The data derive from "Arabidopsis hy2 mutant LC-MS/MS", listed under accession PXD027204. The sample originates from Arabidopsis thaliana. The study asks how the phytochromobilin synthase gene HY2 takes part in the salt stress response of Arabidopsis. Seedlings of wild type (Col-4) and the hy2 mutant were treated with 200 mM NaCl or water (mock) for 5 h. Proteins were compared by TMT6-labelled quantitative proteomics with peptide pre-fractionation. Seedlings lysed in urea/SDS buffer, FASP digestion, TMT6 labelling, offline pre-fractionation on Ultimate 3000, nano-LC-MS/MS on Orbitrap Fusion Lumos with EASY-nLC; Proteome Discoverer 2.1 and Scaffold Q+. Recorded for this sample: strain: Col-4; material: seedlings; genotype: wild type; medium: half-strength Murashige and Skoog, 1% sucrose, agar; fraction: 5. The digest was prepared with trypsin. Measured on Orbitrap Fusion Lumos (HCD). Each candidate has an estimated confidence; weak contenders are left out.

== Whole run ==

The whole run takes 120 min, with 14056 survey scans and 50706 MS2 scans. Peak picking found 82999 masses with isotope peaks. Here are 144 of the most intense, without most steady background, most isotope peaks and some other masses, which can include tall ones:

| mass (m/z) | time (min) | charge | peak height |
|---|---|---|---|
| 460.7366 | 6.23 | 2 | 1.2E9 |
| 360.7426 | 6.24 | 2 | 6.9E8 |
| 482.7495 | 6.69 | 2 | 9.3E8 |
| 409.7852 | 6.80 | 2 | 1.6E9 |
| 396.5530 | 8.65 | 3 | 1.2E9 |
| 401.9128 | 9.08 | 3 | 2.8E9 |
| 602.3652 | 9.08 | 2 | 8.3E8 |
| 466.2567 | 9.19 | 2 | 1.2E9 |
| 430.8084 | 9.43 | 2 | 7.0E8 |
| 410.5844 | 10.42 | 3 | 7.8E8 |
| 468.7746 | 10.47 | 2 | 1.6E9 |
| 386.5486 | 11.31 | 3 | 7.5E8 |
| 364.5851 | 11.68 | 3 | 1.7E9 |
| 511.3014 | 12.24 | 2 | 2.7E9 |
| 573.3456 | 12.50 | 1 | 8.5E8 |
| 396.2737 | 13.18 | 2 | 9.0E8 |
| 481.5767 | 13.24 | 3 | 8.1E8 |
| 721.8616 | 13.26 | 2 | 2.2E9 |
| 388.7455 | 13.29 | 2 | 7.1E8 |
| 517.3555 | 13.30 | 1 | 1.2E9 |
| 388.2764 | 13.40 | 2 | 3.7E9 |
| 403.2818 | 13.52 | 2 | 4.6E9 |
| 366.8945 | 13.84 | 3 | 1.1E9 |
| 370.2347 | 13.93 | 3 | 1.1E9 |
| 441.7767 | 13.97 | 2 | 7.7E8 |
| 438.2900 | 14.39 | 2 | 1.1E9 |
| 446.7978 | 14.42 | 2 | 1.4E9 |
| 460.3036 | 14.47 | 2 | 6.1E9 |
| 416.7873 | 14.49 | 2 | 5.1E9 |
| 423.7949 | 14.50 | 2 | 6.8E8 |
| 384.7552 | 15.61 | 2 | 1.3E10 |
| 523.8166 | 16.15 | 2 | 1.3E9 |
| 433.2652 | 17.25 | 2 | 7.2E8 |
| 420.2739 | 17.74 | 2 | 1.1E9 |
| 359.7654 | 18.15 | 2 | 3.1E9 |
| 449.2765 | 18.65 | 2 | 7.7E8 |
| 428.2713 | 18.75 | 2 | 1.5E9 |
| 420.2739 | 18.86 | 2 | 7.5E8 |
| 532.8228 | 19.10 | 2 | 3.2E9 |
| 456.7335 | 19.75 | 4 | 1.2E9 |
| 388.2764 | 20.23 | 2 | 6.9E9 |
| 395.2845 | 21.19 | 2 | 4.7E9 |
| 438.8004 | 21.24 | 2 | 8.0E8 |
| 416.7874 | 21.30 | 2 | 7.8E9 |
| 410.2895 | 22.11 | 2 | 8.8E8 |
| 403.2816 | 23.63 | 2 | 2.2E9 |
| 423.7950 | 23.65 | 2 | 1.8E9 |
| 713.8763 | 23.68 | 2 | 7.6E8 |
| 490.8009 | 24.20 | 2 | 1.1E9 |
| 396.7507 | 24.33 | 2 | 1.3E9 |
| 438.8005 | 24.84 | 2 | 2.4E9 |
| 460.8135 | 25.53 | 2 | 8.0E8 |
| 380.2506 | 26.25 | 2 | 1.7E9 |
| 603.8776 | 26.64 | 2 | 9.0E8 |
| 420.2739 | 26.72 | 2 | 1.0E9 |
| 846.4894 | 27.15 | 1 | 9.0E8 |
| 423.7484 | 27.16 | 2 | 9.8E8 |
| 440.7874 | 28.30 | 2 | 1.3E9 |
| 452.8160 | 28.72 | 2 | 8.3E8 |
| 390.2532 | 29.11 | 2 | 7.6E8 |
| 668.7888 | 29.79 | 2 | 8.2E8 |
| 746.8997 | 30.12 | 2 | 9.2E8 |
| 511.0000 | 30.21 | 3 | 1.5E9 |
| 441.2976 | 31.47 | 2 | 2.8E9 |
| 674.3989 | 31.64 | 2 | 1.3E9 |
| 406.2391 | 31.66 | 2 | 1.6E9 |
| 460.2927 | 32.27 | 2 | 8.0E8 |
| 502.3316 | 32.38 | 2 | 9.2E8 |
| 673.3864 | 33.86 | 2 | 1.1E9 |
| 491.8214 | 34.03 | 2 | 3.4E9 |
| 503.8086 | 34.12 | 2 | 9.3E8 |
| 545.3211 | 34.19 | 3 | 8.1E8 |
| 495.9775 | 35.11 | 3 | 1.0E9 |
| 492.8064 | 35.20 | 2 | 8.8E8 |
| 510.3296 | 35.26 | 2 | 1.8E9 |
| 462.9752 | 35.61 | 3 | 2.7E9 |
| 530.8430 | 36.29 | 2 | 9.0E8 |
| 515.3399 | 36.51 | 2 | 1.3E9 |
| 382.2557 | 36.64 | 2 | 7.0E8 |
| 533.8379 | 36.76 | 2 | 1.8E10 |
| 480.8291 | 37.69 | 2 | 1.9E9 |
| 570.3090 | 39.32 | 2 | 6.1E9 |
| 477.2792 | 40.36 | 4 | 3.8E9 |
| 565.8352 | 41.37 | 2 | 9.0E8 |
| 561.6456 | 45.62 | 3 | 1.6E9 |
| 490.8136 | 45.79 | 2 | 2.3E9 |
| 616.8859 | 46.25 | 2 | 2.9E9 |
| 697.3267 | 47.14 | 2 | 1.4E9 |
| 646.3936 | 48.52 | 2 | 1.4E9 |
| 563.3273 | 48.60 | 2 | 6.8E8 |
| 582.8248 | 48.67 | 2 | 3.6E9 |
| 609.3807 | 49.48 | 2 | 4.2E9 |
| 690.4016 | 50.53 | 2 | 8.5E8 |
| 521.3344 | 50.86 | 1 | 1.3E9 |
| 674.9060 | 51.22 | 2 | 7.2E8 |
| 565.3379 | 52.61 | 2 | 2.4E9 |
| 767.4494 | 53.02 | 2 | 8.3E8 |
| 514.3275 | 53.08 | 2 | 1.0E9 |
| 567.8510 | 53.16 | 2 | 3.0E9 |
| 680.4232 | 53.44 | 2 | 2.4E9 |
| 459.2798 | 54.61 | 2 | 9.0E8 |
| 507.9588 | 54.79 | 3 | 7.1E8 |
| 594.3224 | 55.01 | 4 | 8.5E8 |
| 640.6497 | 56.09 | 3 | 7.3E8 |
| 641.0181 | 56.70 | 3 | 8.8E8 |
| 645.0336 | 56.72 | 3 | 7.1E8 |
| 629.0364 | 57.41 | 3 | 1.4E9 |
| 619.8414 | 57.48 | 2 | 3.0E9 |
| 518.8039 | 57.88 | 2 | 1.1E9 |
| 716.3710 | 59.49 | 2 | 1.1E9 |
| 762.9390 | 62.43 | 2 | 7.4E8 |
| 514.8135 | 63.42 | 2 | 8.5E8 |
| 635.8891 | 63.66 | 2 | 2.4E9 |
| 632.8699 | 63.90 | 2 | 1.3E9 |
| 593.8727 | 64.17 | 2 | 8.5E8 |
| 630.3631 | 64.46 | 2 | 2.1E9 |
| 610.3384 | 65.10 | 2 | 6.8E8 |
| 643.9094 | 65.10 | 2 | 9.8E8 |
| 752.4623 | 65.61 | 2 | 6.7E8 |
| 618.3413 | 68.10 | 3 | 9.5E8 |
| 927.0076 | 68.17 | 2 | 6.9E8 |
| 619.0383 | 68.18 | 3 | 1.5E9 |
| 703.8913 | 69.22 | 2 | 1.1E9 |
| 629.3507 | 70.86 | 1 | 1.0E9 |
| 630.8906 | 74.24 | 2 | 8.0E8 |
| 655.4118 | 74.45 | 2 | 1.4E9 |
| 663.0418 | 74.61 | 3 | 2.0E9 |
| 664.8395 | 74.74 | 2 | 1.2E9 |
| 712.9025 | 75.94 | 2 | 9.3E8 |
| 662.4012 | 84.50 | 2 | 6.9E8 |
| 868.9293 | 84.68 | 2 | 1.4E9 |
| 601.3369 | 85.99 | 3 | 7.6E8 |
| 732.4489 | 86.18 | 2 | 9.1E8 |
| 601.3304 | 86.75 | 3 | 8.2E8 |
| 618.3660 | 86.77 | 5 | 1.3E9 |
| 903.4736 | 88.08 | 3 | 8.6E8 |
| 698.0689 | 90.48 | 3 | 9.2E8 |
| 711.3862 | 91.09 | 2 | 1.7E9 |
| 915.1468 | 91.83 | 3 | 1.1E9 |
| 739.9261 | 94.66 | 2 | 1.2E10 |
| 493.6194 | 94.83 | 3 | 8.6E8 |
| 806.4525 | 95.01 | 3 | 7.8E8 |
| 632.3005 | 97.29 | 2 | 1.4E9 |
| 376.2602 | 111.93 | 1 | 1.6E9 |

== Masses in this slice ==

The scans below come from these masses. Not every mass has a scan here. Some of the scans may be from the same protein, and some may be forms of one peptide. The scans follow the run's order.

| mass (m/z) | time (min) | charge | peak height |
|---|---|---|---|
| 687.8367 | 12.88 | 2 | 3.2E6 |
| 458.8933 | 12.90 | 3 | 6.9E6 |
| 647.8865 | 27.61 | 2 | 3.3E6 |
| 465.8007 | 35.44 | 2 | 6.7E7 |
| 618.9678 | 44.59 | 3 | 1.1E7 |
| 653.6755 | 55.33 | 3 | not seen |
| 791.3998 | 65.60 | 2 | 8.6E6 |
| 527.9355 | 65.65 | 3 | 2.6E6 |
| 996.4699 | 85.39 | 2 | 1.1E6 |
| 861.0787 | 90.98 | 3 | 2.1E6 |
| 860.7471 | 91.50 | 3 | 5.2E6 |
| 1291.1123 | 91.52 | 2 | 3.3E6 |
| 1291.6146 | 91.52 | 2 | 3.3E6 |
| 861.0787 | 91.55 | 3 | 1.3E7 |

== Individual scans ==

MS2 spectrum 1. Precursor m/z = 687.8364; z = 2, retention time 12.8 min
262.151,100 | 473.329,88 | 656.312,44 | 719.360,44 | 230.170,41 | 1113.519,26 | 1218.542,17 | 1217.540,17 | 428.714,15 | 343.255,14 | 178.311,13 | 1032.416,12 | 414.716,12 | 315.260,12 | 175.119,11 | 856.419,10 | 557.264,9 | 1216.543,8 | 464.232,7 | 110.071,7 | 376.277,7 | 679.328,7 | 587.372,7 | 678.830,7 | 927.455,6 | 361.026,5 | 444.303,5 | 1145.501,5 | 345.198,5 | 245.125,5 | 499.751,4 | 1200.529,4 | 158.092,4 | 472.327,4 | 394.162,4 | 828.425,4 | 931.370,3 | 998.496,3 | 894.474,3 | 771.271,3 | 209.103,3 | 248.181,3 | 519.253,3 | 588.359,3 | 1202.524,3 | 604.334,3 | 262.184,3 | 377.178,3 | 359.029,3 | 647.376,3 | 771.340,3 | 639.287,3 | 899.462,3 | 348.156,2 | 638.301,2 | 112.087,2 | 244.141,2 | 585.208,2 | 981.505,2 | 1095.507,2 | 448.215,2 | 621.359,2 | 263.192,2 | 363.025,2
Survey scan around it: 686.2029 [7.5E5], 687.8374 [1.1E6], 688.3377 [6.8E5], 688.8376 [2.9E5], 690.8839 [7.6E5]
Interpreted peaks:
ion	m/z
Imm-H	110.07
Imm-R-NH3	112.09
y1-NH3	158.09
y1	175.12
HA internal	209.10
whole tag	230.17
y2-H2O	244.14
y2-NH3	245.13
y2	262.15
a1	315.26
b1	343.26
y3	377.18
b5++	428.71
b2	444.30
y4	448.22
b6++	464.23
b7++	499.75
y5	519.25
b8++	557.26
b3	604.33
y6-H2O	638.30
y6-NH3	639.29
y6	656.31
p-H2O++	678.83
p-NH3++	679.33
b4	719.36
y7	771.34
a5	828.43
b5	856.42
a6	899.46
b6	927.46
y8	931.37
b7	998.50
y9	1032.42
b8-H2O	1095.51
b8	1113.52
Best match: [TMT6plex]-ITC[Carbamidomethyl]DHAADSR
Match confidence: almost certain, 99%
Not ruled out: none

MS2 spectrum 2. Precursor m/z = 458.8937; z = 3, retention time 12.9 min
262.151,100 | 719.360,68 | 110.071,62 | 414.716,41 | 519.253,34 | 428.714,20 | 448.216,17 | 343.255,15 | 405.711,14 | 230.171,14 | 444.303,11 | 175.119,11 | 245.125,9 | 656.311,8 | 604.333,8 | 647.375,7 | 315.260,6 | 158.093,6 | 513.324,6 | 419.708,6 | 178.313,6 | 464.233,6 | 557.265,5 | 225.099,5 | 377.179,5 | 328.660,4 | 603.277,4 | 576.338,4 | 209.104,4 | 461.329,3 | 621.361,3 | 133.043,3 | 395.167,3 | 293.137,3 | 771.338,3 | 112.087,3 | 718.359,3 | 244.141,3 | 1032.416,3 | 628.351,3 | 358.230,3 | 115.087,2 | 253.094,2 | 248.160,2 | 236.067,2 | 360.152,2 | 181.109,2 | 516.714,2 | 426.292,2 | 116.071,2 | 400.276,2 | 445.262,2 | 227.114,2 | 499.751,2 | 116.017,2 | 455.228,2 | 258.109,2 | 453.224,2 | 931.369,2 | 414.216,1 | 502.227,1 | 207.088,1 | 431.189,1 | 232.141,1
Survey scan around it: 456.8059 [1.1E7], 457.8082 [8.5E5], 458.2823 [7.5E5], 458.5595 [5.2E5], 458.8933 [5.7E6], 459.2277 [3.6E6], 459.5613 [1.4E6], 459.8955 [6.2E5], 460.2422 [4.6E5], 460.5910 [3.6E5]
Same neutral mass as scan 1, at another charge and at about the same time. Recurring here: scan 1's y2, y3, y4, y5, y6, y7, y8 and y9.
Interpreted peaks:
ion	m/z
Imm-H	110.07
Imm-R-NH3	112.09
Imm-C(cam)	133.04
y1-NH3	158.09
y1	175.12
HA-CO internal	181.11
HA internal	209.10
DH-CO internal	225.10
whole tag	230.17
y2-H2O	244.14
y2-NH3	245.13
DH internal	253.09
AAD internal	258.11
y2	262.15
a1	315.26
y6++	328.66
b1	343.26
y3-NH3	360.15
y3	377.18
DHAA internal	395.17
b5-H2O++	419.71
b2-H2O	426.29
b5++	428.71
y4-NH3	431.19
b2	444.30
y4	448.22
b6-H2O++	455.23
b6++	464.23
b7++	499.75
y5-NH3	502.23
y9++	516.71
y5	519.25
b8++	557.27
a3	576.34
b3	604.33
y6	656.31
b4	719.36
y7	771.34
y8	931.37
y9	1032.42
Best match: [TMT6plex]-ITC[Carbamidomethyl]DHAADSR
Match confidence: almost certain, 99%
Not ruled out: none

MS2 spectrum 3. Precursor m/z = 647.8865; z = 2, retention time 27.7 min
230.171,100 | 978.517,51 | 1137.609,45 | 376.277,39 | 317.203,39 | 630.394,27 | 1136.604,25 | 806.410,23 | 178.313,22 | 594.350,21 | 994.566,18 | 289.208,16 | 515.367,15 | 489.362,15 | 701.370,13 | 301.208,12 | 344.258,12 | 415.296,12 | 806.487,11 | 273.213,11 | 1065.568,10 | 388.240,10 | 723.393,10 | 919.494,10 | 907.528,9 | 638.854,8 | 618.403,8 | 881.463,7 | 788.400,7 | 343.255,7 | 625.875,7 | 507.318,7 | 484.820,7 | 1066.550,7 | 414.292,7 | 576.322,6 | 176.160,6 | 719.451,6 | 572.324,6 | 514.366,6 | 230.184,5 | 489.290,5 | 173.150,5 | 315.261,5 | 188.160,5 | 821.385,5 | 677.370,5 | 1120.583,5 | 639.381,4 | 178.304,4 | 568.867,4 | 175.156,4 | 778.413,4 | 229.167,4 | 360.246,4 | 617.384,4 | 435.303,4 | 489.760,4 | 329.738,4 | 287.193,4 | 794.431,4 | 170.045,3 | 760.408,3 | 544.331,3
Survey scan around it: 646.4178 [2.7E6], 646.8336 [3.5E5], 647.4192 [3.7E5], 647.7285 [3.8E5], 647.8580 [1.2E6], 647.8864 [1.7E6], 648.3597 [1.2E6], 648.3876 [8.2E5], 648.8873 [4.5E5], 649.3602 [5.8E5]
Interpreted peaks:
ion	m/z
whole tag	230.17
a1	273.21
b1	301.21
a2	360.25
y1	376.28
b2	388.24
b3	489.29
y2	489.36
b4	576.32
y3	618.40
b5	677.37
y4	719.45
a6	778.41
b6-H2O	788.40
b6	806.41
y5	806.49
y6	907.53
b7	919.49
y7	994.57
Best match: [TMT6plex]-ASTSTELK[TMT6plex]
Match confidence: almost certain, 99%
Not ruled out: none
Probable second peptide in the scan: [TMT6plex]-SPSAESMK[TMT6plex], charge 2, m/z 647.86; its peaks: y2 507.32, b4 572.32, y3 594.35, b5 701.37, y4 723.39, y5 794.43, y6 881.46, y7 978.52

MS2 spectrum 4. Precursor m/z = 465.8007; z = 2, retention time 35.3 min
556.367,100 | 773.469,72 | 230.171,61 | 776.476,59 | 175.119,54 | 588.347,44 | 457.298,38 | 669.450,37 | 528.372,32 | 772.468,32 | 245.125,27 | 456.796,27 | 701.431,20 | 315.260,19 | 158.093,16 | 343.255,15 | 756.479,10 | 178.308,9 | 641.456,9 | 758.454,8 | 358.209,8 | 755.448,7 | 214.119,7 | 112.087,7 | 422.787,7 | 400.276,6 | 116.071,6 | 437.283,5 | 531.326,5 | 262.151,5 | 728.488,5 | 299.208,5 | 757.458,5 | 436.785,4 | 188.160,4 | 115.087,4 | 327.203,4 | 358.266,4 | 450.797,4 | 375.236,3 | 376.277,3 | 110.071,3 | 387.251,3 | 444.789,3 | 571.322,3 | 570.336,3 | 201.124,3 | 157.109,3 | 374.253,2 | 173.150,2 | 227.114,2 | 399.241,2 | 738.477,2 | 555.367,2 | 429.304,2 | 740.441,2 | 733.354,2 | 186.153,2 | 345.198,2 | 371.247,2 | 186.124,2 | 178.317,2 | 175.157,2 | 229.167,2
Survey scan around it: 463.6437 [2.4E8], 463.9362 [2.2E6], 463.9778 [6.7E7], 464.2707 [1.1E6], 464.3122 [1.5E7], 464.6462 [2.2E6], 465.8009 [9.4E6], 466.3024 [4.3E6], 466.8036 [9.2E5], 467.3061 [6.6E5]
Interpreted peaks:
ion	m/z
Imm-R-NH3	112.09
y1-H2O	157.11
y1-NH3	158.09
y1	175.12
IS internal	201.12
GGV internal	214.12
whole tag	230.17
y2-NH3	245.13
y2	262.15
a1	315.26
GGVI internal	327.20
b1	343.26
y3-NH3	358.21
y3	375.24
b2	400.28
a3	429.30
p-H2O++	456.80
b3	457.30
a4	528.37
y5	531.33
b4	556.37
y6-H2O	570.34
y6-NH3	571.32
y6	588.35
a5	641.46
b5	669.45
a6	728.49
b6-H2O	738.48
b6	756.48
Best match: [TMT6plex]-IGGVISR
Match confidence: about even, 50%
Not ruled out: [TMT6plex]-LGGVLSR, about even, 50%

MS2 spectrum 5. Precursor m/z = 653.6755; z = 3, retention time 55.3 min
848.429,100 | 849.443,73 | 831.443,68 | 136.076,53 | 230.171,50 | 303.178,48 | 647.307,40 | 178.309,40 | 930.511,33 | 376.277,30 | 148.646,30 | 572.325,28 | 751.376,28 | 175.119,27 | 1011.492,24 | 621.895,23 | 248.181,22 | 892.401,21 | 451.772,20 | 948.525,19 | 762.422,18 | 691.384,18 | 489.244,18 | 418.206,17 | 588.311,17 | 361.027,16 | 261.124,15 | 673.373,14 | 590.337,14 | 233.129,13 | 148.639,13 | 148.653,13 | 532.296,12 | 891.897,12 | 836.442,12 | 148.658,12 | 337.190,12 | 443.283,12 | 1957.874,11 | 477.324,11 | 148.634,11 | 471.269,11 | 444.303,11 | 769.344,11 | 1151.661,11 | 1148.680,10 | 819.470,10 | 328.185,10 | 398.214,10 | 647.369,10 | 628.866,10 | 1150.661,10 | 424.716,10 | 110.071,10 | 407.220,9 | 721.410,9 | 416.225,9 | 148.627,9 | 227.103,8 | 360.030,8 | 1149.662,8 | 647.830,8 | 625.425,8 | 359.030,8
Interpreted peaks:
ion	m/z
Imm-Y	136.08
y1	175.12
whole tag	230.17
YP-CO internal	233.13
YP internal	261.12
y3	303.18
y4	418.21
y8++	424.72
y5	489.24
b4-H2O	572.33
y6	588.31
b4	590.34
b5-H2O	673.37
b5	691.38
y7	751.38
b6	762.42
b7-H2O	831.44
y8	848.43
b8-H2O	930.51
b8	948.53
y9	1011.49
Best match: [TMT6plex]-SVSSTASVYPYVAN[Deamidated]GAR
Match confidence: almost certain, 99%
Not ruled out: none

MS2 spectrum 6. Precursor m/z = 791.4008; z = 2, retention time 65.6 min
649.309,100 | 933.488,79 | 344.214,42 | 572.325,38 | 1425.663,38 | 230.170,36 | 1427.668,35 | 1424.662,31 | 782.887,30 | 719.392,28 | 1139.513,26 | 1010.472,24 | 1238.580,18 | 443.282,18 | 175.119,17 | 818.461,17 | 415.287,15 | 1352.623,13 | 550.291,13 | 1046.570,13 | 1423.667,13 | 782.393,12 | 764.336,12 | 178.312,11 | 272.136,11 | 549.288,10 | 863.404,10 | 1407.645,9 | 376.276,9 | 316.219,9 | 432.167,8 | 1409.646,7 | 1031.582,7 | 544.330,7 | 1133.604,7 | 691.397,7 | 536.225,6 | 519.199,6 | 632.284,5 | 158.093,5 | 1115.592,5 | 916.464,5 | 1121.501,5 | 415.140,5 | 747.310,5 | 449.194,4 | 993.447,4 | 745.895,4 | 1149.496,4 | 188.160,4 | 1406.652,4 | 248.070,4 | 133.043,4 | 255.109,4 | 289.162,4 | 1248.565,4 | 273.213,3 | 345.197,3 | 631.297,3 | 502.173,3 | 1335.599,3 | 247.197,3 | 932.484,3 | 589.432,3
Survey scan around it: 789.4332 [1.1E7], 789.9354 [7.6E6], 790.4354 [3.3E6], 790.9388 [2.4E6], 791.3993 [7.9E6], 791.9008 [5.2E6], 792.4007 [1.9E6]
Interpreted peaks:
ion	m/z
Imm-C(cam)	133.04
y1-NH3	158.09
y1	175.12
whole tag	230.17
SC[Carbamidomethyl] internal	248.07
y2-NH3	272.14
y2	289.16
a1	316.22
b1	344.21
a2	415.29
y3-NH3	432.17
b2	443.28
y3	449.19
y4-NH3	519.20
y4	536.23
a3	544.33
b3	572.33
y5-H2O	631.30
y5-NH3	632.28
y5	649.31
a4	691.40
b4	719.39
y6-NH3	747.31
y6	764.34
p-H2O++	782.39
p-NH3++	782.89
b5	818.46
y7	863.40
b6-NH3	916.46
b6	933.49
y8-NH3	993.45
y8	1010.47
b7	1046.57
b8-H2O	1115.59
y9-H2O	1121.50
b8	1133.60
y9	1139.51
y10	1238.58
Best match: [TMT6plex]-NVEFVDLSC[Carbamidomethyl]NR
Match confidence: almost certain, 99%
Not ruled out: none

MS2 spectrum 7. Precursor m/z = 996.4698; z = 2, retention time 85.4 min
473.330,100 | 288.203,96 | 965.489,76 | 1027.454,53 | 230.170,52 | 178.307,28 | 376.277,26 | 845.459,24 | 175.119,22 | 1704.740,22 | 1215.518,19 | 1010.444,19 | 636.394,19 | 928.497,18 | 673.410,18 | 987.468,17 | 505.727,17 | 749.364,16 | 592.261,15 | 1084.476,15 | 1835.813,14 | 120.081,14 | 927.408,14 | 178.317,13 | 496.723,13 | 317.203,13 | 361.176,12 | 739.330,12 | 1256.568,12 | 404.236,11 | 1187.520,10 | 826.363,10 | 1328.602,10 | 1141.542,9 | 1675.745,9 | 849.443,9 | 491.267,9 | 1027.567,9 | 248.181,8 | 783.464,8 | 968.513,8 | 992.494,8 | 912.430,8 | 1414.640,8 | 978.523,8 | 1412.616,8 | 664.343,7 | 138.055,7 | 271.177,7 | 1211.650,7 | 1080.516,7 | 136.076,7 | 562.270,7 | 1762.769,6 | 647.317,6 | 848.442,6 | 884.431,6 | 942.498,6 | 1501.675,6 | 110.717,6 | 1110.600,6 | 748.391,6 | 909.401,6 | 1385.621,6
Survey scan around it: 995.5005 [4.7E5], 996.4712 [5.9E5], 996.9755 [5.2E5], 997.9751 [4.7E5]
Interpreted peaks:
ion	m/z
Imm-F	120.08
Imm-Y	136.08
y1	175.12
whole tag	230.17
y2-NH3	271.18
y2	288.20
b1	317.20
b2	404.24
b3	491.27
y6-NH3	647.32
y6	664.34
b6	749.36
a7	884.43
b7	912.43
y9	965.49
p-H2O++	987.47
b8	1027.45
y10	1080.52
b9	1084.48
a10	1187.52
b10	1215.52
b11	1328.60
b12	1385.62
y13	1414.64
y14	1501.68
y16	1675.75
b15	1704.74
Best match: [TMT6plex]-SSSSGNYDGMLGFGDLR
Match confidence: almost certain, 99%
Not ruled out: none

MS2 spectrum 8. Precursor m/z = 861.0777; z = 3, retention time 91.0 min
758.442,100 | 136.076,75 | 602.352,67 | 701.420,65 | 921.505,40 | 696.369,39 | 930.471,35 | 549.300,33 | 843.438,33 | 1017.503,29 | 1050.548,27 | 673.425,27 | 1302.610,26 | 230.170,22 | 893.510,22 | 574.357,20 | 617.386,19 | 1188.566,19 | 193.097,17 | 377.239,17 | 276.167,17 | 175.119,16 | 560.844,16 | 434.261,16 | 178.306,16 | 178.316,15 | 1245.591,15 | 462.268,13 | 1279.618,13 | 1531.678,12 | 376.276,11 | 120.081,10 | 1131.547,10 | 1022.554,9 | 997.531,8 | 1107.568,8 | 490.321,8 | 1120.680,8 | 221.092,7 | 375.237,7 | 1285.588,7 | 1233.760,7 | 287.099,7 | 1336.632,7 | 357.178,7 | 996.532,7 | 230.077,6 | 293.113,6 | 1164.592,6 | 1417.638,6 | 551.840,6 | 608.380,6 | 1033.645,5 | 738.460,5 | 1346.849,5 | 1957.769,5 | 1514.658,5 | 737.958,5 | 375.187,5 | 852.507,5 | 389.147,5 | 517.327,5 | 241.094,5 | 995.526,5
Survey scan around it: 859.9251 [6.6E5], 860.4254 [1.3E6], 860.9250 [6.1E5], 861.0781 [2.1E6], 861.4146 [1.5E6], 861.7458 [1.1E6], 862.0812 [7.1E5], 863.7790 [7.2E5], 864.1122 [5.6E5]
Interpreted peaks:
ion	m/z
Imm-F	120.08
Imm-Y	136.08
y1	175.12
GY-CO internal	193.10
GY internal	221.09
GGN[Deamidated] internal	230.08
whole tag	230.17
y2	276.17
GGN[Deamidated]G internal	287.10
YE internal	293.11
SSVT internal	375.19
y3	375.24
b1	377.24
b2	434.26
y4	462.27
y5	549.30
a4	574.36
b4	602.35
a5	673.43
y6	696.37
b5	701.42
b6	758.44
y7	843.44
a7	893.51
b7	921.51
y8	930.47
y9	1017.50
a8	1022.55
b8	1050.55
b9	1107.57
y10	1131.55
b10	1164.59
y11	1188.57
y12	1245.59
b11	1279.62
y13-NH3	1285.59
y13	1302.61
b12	1336.63
y14	1417.64
y16-NH3	1514.66
y16	1531.68
Best match: [TMT6plex]-FGPAVGYEGGN[Deamidated]GGGNSSFFSSVTR
Match confidence: almost certain, 99%
Not ruled out: none

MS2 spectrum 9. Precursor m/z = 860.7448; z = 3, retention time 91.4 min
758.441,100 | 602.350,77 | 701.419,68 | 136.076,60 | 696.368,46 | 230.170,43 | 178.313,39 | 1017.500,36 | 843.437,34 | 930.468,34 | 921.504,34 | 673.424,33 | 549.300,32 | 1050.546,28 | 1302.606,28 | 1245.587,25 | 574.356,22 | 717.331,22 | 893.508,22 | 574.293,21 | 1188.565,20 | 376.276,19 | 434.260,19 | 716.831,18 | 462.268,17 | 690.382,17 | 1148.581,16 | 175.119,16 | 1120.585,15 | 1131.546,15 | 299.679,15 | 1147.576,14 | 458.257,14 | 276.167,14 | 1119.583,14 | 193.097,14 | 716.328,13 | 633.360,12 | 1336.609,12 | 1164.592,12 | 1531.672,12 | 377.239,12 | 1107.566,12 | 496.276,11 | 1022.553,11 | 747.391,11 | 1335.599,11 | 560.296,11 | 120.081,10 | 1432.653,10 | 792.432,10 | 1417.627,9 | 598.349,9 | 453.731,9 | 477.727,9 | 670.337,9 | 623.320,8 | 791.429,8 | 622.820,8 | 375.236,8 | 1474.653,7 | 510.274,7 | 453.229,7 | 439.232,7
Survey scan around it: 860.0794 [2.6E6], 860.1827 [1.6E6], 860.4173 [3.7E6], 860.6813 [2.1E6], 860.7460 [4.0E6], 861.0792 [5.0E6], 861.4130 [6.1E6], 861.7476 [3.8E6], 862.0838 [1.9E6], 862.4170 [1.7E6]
Relative to scan 8, the neutral mass is about 1.00 Da lighter. Shared peaks include scan 8's y6, y7, y8, y9, y10, y11, y12 and y13.
Interpreted peaks:
ion	m/z
Imm-F	120.08
Imm-Y	136.08
y1	175.12
whole tag	230.17
y2	276.17
y3	375.24
b1	377.24
b2	434.26
y4	462.27
y5	549.30
a4	574.36
b4	602.35
a5	673.42
y6	696.37
b5	701.42
y22+++	716.33
b6	758.44
y7	843.44
a7	893.51
b7	921.50
y8	930.47
y9	1017.50
a8	1022.55
b8	1050.55
b9	1107.57
y10	1131.55
b10	1164.59
y11	1188.57
y12	1245.59
y13	1302.61
Best match: [TMT6plex]-FGPAVGYEGGNGGGNSSFFSSVTR
Match confidence: highly likely, 90%
Not ruled out: none

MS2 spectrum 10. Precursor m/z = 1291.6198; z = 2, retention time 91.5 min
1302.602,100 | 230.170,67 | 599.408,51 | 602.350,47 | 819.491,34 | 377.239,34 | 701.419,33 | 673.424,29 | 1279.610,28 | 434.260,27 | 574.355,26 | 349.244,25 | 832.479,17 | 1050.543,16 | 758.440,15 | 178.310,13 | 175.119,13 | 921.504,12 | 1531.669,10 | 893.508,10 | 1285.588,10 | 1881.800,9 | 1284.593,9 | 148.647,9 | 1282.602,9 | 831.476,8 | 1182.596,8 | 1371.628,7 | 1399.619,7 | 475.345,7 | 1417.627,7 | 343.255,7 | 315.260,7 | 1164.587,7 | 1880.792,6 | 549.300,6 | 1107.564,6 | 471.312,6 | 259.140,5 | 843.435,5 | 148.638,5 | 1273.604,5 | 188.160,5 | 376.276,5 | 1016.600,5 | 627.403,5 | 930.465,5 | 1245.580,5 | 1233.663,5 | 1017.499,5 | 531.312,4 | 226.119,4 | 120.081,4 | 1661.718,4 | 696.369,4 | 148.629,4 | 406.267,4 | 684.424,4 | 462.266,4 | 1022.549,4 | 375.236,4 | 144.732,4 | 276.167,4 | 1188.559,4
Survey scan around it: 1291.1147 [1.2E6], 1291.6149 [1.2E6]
Interpreted peaks:
ion	m/z
Imm-F	120.08
y1	175.12
GPA internal	226.12
whole tag	230.17
y2-NH3	259.14
y2	276.17
a1	349.24
y3	375.24
b1	377.24
a2	406.27
b2	434.26
y4	462.27
b3	531.31
y5	549.30
a4	574.36
b4	602.35
a5	673.42
y6	696.37
b5	701.42
b6	758.44
y7	843.44
a7	893.51
b7	921.50
y8	930.47
y9	1017.50
a8	1022.55
b8	1050.54
b9	1107.56
b10	1164.59
y11	1188.56
y12	1245.58
b11	1279.61
p-NH3++	1282.60
y13-H2O	1284.59
y13-NH3	1285.59
y13	1302.60
y14-H2O	1399.62
y14	1417.63
y16	1531.67
y19	1880.79
y19 13C	1881.80
Best match: [TMT6plex]-FGPAVGYEGGN[Deamidated]GGGNSSFFSSVTR via the M+1 peak
Match confidence: highly likely, 90%
Not ruled out: none

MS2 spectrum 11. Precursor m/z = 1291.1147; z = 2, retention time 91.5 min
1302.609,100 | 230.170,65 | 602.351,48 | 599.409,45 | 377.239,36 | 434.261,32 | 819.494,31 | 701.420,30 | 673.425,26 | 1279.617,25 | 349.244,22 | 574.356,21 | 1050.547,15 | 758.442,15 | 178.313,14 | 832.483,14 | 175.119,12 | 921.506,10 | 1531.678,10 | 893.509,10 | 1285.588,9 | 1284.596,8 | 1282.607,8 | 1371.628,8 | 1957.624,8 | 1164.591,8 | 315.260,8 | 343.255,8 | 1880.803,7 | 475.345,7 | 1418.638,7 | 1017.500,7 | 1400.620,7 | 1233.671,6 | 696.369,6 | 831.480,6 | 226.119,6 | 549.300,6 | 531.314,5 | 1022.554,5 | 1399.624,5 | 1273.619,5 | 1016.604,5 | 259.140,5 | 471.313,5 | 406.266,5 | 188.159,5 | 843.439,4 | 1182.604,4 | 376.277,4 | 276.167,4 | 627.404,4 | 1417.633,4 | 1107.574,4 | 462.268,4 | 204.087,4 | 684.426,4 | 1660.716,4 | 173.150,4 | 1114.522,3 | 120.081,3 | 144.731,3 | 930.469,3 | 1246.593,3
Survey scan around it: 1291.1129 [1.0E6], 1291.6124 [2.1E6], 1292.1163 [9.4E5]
Same neutral mass as scan 8, in a different charge state. Recurring here: scan 8's y5, y6, y7, y8, y9, y13, y14 and y16.
Interpreted peaks:
ion	m/z
Imm-F	120.08
y1	175.12
GPA internal	226.12
whole tag	230.17
y2-NH3	259.14
y2	276.17
a1	349.24
b1	377.24
a2	406.27
b2	434.26
y4	462.27
b3	531.31
y5	549.30
a4	574.36
b4	602.35
a5	673.43
y6	696.37
b5	701.42
b6	758.44
y7	843.44
a7	893.51
b7	921.51
y8	930.47
y9	1017.50
a8	1022.55
b8	1050.55
b9	1107.57
y10-NH3	1114.52
b10	1164.59
b11	1279.62
p-NH3++	1282.61
y13-H2O	1284.60
y13-NH3	1285.59
y13	1302.61
y14-H2O	1399.62
y14-NH3	1400.62
y14	1417.63
y16	1531.68
y17	1660.72
y19	1880.80
Best match: [TMT6plex]-FGPAVGYEGGN[Deamidated]GGGNSSFFSSVTR
Match confidence: almost certain, 99%
Not ruled out: none

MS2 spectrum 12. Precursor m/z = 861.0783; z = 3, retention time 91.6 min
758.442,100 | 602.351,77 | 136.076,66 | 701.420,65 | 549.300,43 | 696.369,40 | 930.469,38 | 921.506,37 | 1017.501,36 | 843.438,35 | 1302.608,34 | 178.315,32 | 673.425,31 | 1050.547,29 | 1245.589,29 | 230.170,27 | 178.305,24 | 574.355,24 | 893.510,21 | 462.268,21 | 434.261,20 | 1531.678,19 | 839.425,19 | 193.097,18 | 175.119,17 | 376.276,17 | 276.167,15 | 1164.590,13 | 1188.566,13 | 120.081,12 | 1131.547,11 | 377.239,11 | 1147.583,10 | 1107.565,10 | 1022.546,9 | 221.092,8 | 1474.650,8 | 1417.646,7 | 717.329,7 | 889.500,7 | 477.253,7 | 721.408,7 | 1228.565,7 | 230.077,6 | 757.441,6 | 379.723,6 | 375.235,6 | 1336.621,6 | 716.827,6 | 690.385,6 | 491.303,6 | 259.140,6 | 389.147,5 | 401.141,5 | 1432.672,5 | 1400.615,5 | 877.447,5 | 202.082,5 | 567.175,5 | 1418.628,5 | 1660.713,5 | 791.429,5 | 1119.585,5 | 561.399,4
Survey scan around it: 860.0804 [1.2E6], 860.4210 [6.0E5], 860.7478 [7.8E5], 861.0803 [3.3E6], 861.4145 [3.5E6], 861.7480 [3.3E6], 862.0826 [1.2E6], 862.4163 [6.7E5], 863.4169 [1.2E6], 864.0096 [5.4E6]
The same neutral mass as scan 11, at another charge and at about the same time. Recurring here: that scan's y6, y7, y8, y9, y13, y14, y16 and y17.
Interpreted peaks:
ion	m/z
Imm-F	120.08
Imm-Y	136.08
y1	175.12
GY-CO internal	193.10
NS internal	202.08
GY internal	221.09
GGN[Deamidated] internal	230.08
whole tag	230.17
y2-NH3	259.14
y2	276.17
y3	375.24
b1	377.24
b2	434.26
y4	462.27
y5	549.30
a4	574.36
b4	602.35
a5	673.43
y6	696.37
b5	701.42
b6	758.44
y7	843.44
a7	893.51
b7	921.51
y8	930.47
y9	1017.50
a8	1022.55
b8	1050.55
b9	1107.57
y10	1131.55
b10	1164.59
y11	1188.57
y12-NH3	1228.57
y12	1245.59
y13	1302.61
y14-NH3	1400.62
y14	1417.65
b14-H2O	1432.67
y15	1474.65
y16	1531.68
y17	1660.71
Best match: [TMT6plex]-FGPAVGYEGGN[Deamidated]GGGNSSFFSSVTR
Match confidence: almost certain, 99%
Not ruled out: none

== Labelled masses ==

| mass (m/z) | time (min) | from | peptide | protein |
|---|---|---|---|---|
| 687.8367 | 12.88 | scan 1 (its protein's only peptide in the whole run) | [TMT6plex]-ITC[Carbamidomethyl]DHAADSR | EXPA11 (rests on one peptide) |
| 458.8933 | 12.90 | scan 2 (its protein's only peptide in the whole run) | [TMT6plex]-ITC[Carbamidomethyl]DHAADSR | EXPA11 (rests on one peptide) |
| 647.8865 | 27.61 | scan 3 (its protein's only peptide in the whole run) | [TMT6plex]-ASTSTELK[TMT6plex] | FHA domain-containing protein (A0A5S9XKR5) (rests on one peptide) |
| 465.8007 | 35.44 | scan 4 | [TMT6plex]-IGGVISR (I or L uncertain) | H15 domain-containing protein (A0A5S9XER3) |
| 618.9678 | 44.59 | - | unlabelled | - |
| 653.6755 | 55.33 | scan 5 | [TMT6plex]-SVSSTASVYPYVAN[Deamidated]GAR | H15 domain-containing protein (A0A5S9XER3) |
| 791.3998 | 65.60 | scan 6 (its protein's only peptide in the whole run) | [TMT6plex]-NVEFVDLSC[Carbamidomethyl]NR | At5g10020 (rests on one peptide) |
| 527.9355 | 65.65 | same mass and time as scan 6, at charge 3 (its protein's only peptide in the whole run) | [TMT6plex]-NVEFVDLSC[Carbamidomethyl]NR | At5g10020 (rests on one peptide) |
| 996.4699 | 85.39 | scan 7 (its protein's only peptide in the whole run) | [TMT6plex]-SSSSGNYDGMLGFGDLR | PAT1 (rests on one peptide) |
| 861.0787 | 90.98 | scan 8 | [TMT6plex]-FGPAVGYEGGN[Deamidated]GGGNSSFFSSVTR | RRM domain-containing protein (A0A5S9XA36) |
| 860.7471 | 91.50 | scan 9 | [TMT6plex]-FGPAVGYEGGNGGGNSSFFSSVTR | RRM domain-containing protein (A0A5S9XA36) |
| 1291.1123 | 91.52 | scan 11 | [TMT6plex]-FGPAVGYEGGN[Deamidated]GGGNSSFFSSVTR | RRM domain-containing protein (A0A5S9XA36) |
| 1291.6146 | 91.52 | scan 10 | [TMT6plex]-FGPAVGYEGGN[Deamidated]GGGNSSFFSSVTR via the M+1 peak | RRM domain-containing protein (A0A5S9XA36) |
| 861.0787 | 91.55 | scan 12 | [TMT6plex]-FGPAVGYEGGN[Deamidated]GGGNSSFFSSVTR | RRM domain-containing protein (A0A5S9XA36) |

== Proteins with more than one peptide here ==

- Scans 4 and 5: 2 peptides of H15 domain-containing protein (C24_LOCUS13037, A0A5S9XER3). These scans cover residues 282-298 and 340-346 of its 480 residues.